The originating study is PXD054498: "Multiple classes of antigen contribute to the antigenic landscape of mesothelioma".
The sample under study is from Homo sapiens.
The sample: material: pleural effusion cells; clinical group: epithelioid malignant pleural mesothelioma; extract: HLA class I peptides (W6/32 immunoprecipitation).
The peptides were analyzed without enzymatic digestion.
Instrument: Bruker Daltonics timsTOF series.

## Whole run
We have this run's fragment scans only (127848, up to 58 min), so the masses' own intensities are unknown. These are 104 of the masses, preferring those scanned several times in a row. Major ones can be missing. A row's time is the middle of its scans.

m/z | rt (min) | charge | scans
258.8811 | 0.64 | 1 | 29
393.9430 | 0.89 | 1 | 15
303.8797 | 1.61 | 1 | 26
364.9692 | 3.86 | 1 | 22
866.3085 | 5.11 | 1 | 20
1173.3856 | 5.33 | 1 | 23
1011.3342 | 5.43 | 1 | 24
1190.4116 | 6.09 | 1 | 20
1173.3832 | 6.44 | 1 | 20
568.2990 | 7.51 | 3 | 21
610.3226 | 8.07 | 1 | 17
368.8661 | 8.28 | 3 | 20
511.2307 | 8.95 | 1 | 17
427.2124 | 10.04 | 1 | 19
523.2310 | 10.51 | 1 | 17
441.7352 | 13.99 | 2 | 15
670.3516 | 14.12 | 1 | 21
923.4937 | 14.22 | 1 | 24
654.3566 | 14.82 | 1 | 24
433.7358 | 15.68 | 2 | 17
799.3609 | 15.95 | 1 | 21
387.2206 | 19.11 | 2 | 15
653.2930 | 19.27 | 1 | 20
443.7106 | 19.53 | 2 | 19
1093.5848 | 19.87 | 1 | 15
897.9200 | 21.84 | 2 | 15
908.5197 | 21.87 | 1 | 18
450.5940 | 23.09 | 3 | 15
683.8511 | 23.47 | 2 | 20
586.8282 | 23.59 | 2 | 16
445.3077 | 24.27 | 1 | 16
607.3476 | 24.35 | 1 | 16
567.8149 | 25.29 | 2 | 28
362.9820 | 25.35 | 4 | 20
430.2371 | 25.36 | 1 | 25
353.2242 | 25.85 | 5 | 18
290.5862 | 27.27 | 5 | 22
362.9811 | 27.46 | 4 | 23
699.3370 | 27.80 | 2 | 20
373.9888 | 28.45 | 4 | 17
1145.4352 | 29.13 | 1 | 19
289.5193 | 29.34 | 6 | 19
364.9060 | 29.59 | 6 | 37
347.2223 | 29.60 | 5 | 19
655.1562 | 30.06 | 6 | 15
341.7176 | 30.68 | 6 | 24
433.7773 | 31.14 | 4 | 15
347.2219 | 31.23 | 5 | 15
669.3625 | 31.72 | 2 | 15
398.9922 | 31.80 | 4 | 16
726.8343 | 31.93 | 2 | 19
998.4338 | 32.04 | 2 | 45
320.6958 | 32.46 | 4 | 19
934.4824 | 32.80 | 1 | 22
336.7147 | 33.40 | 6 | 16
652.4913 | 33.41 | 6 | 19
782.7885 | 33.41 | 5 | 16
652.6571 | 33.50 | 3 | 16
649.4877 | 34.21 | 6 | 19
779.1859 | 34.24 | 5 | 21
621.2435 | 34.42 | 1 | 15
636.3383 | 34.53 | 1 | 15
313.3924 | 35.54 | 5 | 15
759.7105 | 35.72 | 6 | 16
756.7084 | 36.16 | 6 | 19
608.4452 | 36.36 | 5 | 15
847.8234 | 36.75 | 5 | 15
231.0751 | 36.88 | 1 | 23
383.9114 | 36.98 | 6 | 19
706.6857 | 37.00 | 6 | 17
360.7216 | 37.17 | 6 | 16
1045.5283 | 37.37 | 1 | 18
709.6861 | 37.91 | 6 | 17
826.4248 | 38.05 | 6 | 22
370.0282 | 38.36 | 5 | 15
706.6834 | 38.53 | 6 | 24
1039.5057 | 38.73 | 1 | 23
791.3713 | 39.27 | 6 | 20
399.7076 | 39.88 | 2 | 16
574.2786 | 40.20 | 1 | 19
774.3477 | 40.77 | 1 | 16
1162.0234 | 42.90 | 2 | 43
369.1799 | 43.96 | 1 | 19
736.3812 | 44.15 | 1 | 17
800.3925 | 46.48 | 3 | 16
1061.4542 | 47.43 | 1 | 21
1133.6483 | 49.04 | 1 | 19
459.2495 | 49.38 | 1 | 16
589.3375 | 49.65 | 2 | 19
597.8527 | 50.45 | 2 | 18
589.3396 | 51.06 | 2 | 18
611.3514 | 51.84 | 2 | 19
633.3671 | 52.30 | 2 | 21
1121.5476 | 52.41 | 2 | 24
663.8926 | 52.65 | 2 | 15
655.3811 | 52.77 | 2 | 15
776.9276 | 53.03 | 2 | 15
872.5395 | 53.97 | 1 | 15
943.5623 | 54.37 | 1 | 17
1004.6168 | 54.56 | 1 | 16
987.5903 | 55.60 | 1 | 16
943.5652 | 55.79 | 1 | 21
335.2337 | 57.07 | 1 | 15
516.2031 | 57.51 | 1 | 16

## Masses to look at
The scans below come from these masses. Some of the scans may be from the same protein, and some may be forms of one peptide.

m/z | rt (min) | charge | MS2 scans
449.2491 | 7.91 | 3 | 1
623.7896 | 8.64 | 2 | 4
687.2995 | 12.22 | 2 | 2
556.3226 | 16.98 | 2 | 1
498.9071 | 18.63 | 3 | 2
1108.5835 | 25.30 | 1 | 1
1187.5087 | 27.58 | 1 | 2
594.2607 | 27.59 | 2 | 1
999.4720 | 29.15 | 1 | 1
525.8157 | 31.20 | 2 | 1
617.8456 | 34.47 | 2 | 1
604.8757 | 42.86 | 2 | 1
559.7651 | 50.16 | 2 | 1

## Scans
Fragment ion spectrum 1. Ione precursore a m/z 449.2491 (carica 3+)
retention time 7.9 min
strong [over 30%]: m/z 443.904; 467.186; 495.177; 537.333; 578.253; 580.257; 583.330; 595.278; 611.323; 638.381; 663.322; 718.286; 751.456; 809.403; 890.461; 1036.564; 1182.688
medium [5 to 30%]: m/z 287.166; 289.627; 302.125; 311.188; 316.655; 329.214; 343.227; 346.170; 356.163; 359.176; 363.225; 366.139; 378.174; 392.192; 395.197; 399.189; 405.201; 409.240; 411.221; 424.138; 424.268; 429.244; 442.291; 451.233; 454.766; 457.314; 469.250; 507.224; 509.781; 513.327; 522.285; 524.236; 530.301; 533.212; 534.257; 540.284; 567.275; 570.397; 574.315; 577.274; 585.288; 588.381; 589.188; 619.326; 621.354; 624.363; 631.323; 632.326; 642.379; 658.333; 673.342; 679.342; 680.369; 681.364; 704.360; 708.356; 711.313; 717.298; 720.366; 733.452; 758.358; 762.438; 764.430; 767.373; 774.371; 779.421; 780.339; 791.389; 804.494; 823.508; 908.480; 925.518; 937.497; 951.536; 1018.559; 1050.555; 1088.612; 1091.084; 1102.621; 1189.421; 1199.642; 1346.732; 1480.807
Sequence: KEHEAITKVKY - 0.99
From: Histone acetyltransferase KAT8 (KAT8, Q9H7Z6)
Identified fragments:
ion	m/z
b5-NH3++	289.627
int TKV	329.214
int ITK	343.227
b6-NH3++	346.170
b3-NH3+	378.174
b3+	395.197
b7++	405.201
y3+	409.240
int ITKV	442.291
int EHEA	467.186
b8++	469.250
b4-NH3+	507.224
b9-H2O++	509.781
b4+	524.236
y4+	537.333
a5+	567.275
b10-NH3++	574.315
b5-H2O+	577.274
b5-NH3+	578.253
b5+	595.278
y5-NH3+	621.354
y5+	638.381
a6+	680.369
a6+ 13C	681.364
b6+	708.356
y6-H2O+	733.452
y6+	751.456
b7-H2O+	791.389
y7-H2O+	804.494
b7+	809.403
b8+	937.497
y8+	951.536
b9-H2O+	1018.559
b9+	1036.564
y9+	1088.612
y10-H2O+	1199.642

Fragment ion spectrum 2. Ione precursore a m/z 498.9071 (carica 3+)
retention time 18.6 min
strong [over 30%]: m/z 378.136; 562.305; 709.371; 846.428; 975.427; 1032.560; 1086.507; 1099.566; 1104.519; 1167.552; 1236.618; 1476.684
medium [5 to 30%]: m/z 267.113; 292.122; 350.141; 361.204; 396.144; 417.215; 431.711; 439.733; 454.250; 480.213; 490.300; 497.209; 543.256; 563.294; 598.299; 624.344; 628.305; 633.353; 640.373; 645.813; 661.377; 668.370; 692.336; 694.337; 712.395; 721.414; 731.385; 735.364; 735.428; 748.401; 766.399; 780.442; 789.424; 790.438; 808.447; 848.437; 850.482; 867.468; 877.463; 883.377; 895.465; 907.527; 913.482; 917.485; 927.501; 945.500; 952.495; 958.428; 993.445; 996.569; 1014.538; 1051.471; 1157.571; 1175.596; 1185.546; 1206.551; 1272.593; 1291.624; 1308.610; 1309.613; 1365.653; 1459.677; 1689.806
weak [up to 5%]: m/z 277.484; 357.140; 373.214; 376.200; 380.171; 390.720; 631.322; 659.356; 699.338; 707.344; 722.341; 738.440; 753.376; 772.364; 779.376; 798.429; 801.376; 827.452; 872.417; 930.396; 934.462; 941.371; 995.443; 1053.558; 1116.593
Sequence: EEHFYRGGKVSW - 0.99
From: Sterile alpha motif domain-containing protein 9-like (SAMD9L, Q8IVG5)
Identified fragments:
ion	m/z
y2+	292.122
b3-H2O+	378.136
b3+	396.144
b6++	431.711
b8-NH3++	480.213
y6+	633.353
b11++	645.813
y7+	789.424
y7+ 13C	790.438
y8-H2O+	934.462
y8+	952.495
b8-H2O+	958.428
b9-H2O+	1086.507
y9+	1099.566
b9+	1104.519
b10-H2O+	1185.546
y10+	1236.618
b11-H2O+	1272.593
y11+	1365.653

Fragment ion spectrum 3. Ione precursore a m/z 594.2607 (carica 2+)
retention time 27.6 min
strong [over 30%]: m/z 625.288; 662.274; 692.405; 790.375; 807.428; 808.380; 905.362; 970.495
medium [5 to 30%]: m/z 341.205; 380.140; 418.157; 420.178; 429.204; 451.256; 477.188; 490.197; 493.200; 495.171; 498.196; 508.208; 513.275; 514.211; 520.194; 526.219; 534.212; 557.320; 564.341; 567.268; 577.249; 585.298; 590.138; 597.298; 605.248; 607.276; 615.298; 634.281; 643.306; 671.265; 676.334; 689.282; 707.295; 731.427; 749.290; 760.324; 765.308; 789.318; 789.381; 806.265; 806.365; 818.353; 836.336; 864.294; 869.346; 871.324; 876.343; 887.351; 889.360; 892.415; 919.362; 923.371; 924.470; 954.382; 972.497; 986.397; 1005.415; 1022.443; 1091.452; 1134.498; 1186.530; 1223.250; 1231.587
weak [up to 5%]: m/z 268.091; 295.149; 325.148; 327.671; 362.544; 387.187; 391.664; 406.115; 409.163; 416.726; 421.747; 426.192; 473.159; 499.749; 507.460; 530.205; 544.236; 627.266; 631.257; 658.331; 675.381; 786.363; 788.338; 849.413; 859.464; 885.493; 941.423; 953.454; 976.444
Sequence: SEYPGAGSSSVF - 0.99
From: Phospholipase A and acyltransferase 4 (PLAAT4, Q9UL19)
Identified fragments:
ion	m/z
b3+	380.140
b4+	477.188
b5+	534.212
a6+	577.249
b6+	605.248
a7+	634.281
b7+	662.274
b8+	749.290
y9-H2O+	790.375
y9+	808.380
b9+	836.336
b10-H2O+	905.362
b10+	923.371
y10-H2O+	953.454
b11+	1022.443
Likely interfering peptide: SEYDQIRYI (2+), giving y3+ 451.256, b4+ 495.171, y4+ 564.341, y5+ 692.405, y6+ 807.428, b7+ 892.415, y7+ 970.495

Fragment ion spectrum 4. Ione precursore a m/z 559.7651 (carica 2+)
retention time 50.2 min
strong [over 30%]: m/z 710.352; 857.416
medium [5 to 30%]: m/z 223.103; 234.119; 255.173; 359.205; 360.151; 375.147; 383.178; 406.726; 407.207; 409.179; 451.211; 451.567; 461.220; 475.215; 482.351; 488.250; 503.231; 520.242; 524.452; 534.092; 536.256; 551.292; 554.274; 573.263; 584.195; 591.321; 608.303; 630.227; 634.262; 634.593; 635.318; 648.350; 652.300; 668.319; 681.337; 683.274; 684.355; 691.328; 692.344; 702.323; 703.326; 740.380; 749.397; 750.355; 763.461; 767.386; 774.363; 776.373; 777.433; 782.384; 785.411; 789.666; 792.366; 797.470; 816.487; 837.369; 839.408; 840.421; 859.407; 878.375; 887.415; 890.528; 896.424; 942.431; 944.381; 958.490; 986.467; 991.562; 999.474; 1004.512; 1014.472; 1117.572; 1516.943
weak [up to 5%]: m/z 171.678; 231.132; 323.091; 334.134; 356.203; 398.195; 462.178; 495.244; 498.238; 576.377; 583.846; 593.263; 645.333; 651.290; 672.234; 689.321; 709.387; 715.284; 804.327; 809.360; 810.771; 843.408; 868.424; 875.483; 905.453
Sequence: NFFKMVEGF - 0.99
From: Glutamate dehydrogenase 1, mitochondrial (GLUD1, P00367) (or a close relative)
Identified fragments:
ion	m/z
y2+	223.103
a2+	234.119
y3-H2O+	334.134
int KMV	359.205
int MVE	360.151
int FKM	407.207
b3+	409.179
y4+	451.211
int KMVE	488.250
b4-NH3+	520.242
int FFKM	554.274
b5-NH3+	651.290
b5+	668.319
y6-H2O+	692.344
y6+	710.352
b6-NH3+	750.355
b6+	767.386
y7-H2O+	839.408
y7+	857.416
a7+	868.424
b7+	896.424
y8-H2O+	986.467
y8+	1004.512

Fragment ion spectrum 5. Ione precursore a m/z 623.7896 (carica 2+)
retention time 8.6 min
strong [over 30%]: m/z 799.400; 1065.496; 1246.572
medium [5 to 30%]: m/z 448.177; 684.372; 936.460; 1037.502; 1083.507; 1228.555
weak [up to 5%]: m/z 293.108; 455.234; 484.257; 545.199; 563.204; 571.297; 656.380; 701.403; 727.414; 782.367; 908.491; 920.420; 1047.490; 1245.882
Sequence: RVNNSLDHEY - 0.99
From: Phospholipase A and acyltransferase 4 (PLAAT4, Q9UL19)
Identified fragments:
ion	m/z
y2-H2O+	293.108
y3+	448.177
b4+	484.257
y4-H2O+	545.199
y4+	563.204
b5+	571.297
a6+	656.380
b6+	684.372
b7-NH3+	782.367
b7+	799.400
b8+	936.460
a9+	1037.502
b9-H2O+	1047.490
b9+	1065.496
precursor+	1246.572

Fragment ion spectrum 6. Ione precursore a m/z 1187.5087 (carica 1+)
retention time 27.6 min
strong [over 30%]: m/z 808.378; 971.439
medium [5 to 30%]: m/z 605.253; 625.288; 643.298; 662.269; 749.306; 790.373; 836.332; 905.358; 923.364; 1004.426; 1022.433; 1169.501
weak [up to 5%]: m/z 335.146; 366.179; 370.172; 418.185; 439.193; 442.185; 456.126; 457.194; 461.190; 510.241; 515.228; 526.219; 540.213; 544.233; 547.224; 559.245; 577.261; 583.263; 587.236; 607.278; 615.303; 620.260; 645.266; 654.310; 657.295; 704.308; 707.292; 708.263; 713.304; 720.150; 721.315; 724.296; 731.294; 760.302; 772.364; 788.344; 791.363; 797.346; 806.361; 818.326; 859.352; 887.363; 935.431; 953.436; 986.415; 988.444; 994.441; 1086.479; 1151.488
The same neutral mass as scan 3, at another charge and at about the same time. The peaks in common include scan 3's b6+, b7+, b8+, b9+, b10+, b11+ and y9+.
Sequence: SEYPGAGSSSVF - 0.99
From: Phospholipase A and acyltransferase 4 (PLAAT4, Q9UL19)
Identified fragments:
ion	m/z
int PGAGS	370.172
int PGAGSS	457.194
a6+	577.261
y6+	583.263
b6-H2O+	587.236
b6+	605.253
y7+	654.310
b7+	662.269
a8+	721.315
b8-H2O+	731.294
b8+	749.306
y9-H2O+	790.373
y9-H2O+ 13C	791.363
y9+	808.378
b9-H2O+	818.326
b9+	836.332
b10-H2O+	905.358
b10+	923.364
y10-H2O+	953.436
y10+	971.439
a11+	994.441
b11-H2O+	1004.426
b11+	1022.433
precursor-H2O+	1169.501

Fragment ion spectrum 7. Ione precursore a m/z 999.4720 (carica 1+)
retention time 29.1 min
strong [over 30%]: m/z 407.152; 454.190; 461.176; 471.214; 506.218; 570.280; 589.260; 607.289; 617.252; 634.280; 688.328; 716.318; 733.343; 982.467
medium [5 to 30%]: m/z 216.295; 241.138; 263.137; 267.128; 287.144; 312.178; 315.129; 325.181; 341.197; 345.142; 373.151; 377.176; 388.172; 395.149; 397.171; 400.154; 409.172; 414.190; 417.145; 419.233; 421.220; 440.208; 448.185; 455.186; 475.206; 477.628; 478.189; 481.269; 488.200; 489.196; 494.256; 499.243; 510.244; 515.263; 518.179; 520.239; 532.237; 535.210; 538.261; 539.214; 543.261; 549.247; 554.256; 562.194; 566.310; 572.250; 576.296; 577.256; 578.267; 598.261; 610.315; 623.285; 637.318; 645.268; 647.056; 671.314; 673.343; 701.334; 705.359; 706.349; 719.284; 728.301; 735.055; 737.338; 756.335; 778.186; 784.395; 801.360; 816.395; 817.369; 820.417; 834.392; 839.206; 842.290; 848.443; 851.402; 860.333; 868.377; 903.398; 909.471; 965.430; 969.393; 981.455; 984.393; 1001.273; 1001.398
Sequence: VYNEAGVTF - 0.99
From: Glutamate dehydrogenase 1, mitochondrial (GLUD1, P00367)
Identified fragments:
ion	m/z
b2+	263.137
y2+	267.128
int NEA	315.129
b3+	377.176
int YNE	407.152
int YNEA	478.189
b4-H2O+	488.200
b4-NH3+	489.196
y5+	494.256
b4+	506.218
b5+	577.256
b5+ 13C	578.267
b6-NH3+	617.252
y6+	623.285
b6+	634.280
a7+	705.359
b7-NH3+	716.318
b7+	733.343
y7+	737.338
b8-NH3+	817.369
b8+	834.392
precursor-H2O+	981.455

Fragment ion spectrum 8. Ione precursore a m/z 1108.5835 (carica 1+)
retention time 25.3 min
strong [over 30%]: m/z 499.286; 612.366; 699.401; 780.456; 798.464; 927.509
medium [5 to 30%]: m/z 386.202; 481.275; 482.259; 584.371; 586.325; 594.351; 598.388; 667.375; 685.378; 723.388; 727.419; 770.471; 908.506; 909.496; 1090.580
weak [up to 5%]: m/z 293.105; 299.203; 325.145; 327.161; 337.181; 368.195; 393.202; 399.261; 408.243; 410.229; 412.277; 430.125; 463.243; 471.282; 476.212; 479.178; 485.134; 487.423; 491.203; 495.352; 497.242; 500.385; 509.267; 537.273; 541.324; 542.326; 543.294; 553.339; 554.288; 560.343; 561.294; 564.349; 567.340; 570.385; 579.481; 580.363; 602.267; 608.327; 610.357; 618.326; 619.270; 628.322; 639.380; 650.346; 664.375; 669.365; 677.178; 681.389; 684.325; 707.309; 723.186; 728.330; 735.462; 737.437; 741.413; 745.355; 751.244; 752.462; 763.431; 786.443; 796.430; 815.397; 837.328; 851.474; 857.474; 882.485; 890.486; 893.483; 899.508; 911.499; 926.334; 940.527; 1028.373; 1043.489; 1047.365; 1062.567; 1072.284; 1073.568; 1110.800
Sequence: AEGKLISVEY - 0.99
From: Sterile alpha motif domain-containing protein 9-like (SAMD9L, Q8IVG5)
Identified fragments:
ion	m/z
int GKL	299.203
b4+	386.202
b5-H2O+	481.275
b5-NH3+	482.259
b5+	499.286
a6+	584.371
b6-H2O+	594.351
b6+	612.366
b7-H2O+	681.389
b7+	699.401
y6+	723.388
a8+	770.471
b8-H2O+	780.456
b8+	798.464
y7+	851.474
y8-H2O+	890.486
a9+	899.508
y8+	908.506
b9-H2O+	909.496
b9+	927.509
precursor-H2O+	1090.580

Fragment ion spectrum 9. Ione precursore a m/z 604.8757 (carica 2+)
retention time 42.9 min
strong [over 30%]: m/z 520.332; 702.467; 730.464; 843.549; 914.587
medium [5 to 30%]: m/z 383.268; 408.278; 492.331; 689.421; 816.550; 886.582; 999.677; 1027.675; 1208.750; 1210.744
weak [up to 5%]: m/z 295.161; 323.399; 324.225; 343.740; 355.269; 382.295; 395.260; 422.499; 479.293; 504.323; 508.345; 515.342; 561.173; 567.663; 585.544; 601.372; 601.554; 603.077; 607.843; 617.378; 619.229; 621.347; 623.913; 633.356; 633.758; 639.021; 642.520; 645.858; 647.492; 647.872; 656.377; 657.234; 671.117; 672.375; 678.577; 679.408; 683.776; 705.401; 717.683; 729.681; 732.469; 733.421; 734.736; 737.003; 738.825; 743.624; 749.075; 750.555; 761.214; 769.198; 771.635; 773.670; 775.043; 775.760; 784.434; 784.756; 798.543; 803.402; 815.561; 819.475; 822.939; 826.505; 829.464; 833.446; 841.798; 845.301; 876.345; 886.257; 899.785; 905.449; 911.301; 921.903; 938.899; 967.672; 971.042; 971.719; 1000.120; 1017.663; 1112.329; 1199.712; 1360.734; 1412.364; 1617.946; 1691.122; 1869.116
Sequence: RIIHPLIALY - 0.99
From: Sterile alpha motif domain-containing protein 9-like (SAMD9L, Q8IVG5)
Identified fragments:
ion	m/z
y2+	295.161
int PLI	324.225
a3+	355.269
b3+	383.268
int PLIA	395.260
y4+	479.293
a4+	492.331
int PLIAL	508.345
b4+	520.332
b5+	617.378
y6+	689.421
a6+	702.467
b6+	730.464
a7+	815.561
b7+	843.549
a8+	886.582
b8+	914.587
a9+	999.677
b9+	1027.675
precursor+	1208.750

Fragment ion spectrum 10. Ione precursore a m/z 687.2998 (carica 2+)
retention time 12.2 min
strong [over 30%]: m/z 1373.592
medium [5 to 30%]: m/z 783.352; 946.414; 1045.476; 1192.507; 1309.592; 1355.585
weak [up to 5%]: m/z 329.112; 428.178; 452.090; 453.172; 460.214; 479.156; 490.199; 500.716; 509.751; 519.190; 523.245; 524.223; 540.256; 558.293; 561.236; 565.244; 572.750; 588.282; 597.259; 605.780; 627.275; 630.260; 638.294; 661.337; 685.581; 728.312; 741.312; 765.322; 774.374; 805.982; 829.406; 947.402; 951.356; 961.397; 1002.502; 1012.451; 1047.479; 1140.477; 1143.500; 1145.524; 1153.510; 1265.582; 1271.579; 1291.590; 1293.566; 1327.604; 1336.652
Sequence: TEMQRHYVM[Oxidation]Y - 0.99
From: Transducin-like enhancer protein 3 (TLE3, Q04726) (or a close relative)
Identified fragments:
ion	m/z
y2+	329.112
y3+	428.178
b4+	490.199
b8++	523.245
y5+	728.312
b6-H2O+	765.322
b6+	783.352
b7+	946.414
b7+ 13C	947.402
y7+	1012.451
b8+	1045.476
y8+	1143.500
b9+	1192.507
precursor+	1373.592

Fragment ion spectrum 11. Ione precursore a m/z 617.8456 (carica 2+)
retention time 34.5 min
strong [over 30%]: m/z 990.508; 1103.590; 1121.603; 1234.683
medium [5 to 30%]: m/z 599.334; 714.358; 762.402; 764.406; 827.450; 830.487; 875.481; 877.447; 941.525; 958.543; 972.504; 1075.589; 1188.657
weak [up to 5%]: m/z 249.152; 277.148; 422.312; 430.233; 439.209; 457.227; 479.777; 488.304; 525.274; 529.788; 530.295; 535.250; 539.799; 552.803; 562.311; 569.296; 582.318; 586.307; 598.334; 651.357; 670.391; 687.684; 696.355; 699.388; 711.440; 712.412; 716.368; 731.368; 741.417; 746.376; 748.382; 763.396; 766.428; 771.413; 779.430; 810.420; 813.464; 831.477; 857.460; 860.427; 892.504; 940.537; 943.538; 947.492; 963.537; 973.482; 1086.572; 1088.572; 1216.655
Sequence: IYQRWKDLL - 0.99
From: Sterile alpha motif domain-containing protein 9-like (SAMD9L, Q8IVG5)
Identified fragments:
ion	m/z
y7++	479.777
y4+	488.304
int RWKD	586.307
int QRWK	599.334
y6+	830.487
y6+ 13C	831.477
b6+	875.481
y7-H2O+	940.537
y7+	958.543
b7-H2O+	972.504
b7-NH3+	973.482
b7+	990.508
a8+	1075.589
b8-NH3+	1086.572
b8+	1103.590
y8+	1121.603
precursor+	1234.683

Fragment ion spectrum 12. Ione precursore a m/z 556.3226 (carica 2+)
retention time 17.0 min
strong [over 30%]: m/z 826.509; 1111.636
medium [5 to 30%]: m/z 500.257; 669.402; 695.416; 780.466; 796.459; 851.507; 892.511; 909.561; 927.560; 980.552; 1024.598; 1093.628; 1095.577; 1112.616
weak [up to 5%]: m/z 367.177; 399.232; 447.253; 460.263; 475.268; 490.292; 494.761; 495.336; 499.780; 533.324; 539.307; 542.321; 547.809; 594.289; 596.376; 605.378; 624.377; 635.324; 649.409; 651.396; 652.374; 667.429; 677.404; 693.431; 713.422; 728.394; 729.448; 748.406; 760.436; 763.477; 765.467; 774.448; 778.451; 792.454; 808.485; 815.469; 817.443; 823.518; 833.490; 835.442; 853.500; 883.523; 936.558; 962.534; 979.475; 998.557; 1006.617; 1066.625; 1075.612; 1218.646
Sequence: SPTPRIKAEL - 0.99
From: Transducin-like enhancer protein 3 (TLE3, Q04726)
Identified fragments:
ion	m/z
y4+	460.263
int PRIK	495.336
b5+	539.307
precursor-NH3++	547.809
a6+	624.377
b6+	652.374
int PTPRIK	693.431
int PRIKAE	695.416
y6+	729.448
b7+	780.466
y7-H2O+	808.485
a8+	823.518
y7+	826.509
b8-H2O+	833.490
b8+	851.507
y8-H2O+	909.561
y8+	927.560
b9-H2O+	962.534
b9+	980.552
y9-H2O+	1006.617
y9+	1024.598
precursor+	1111.636

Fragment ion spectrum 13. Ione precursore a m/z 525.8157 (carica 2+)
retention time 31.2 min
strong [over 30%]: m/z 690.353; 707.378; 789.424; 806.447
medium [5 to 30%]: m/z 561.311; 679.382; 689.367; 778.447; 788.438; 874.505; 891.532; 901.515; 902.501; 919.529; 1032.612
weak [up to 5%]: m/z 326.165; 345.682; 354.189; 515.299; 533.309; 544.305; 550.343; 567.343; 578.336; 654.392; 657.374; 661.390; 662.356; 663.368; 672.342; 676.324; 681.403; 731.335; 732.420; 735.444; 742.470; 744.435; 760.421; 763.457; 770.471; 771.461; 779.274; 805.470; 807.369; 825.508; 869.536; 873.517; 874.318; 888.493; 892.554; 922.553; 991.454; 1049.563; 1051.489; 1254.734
Sequence: QPRPVEVII - 0.99
From: Phospholipase A and acyltransferase 4 (PLAAT4, Q9UL19)
Identified fragments:
ion	m/z
int PVE	326.165
b6-NH3++	345.682
b6++	354.189
a5+	550.343
b5-NH3+	561.311
b5+	578.336
a6+	679.382
b6-H2O+	689.367
b6-NH3+	690.353
b6+	707.378
a7+	778.447
b7-H2O+	788.438
b7-NH3+	789.424
b7+	806.447
y7+	825.508
a8+	891.532
b8-H2O+	901.515
b8-NH3+	902.501
b8+	919.529
y8+	922.553

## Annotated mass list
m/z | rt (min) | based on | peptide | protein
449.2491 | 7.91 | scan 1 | KEHEAITKVKY | KAT8
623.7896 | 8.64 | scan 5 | RVNNSLDHEY | PLAAT4
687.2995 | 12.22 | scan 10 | TEMQRHYVM[Oxidation]Y | TLE3 (or a close relative)
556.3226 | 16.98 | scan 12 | SPTPRIKAEL | TLE3
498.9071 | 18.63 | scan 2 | EEHFYRGGKVSW | SAMD9L
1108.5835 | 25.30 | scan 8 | AEGKLISVEY | SAMD9L
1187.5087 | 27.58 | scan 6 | SEYPGAGSSSVF | PLAAT4
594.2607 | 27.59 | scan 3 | SEYPGAGSSSVF | PLAAT4
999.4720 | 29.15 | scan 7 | VYNEAGVTF | GLUD1
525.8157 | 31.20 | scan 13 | QPRPVEVII | PLAAT4
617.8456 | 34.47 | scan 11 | IYQRWKDLL | SAMD9L
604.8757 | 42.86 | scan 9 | RIIHPLIALY | SAMD9L
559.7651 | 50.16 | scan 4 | NFFKMVEGF | GLUD1 (or a close relative)

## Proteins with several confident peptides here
- Scans 2, 8, 9 and 11: 4 peptides of Sterile alpha motif domain-containing protein 9-like (SAMD9L, Q8IVG5). These scans cover residues 586-594, 684-695, 986-995 and 1529-1538 of its 1584 residues.
- Scans 3, 5, 6 and 13: 3 peptides of Phospholipase A and acyltransferase 4 (PLAAT4, Q9UL19). These scans cover residues 40-51 and 75-93 of its 164 residues.
- Scans 4 and 7: 2 peptides of Glutamate dehydrogenase 1, mitochondrial (GLUD1, P00367). These scans cover residues 65-73 and 549-557 of its 558 residues. 1 of the peptides could also come from a close relative.
- Scans 10 and 12: 2 peptides of Transducin-like enhancer protein 3 (TLE3, Q04726). These scans cover residues 55-64 and 563-572 of its 772 residues. 1 of the peptides could also come from a close relative.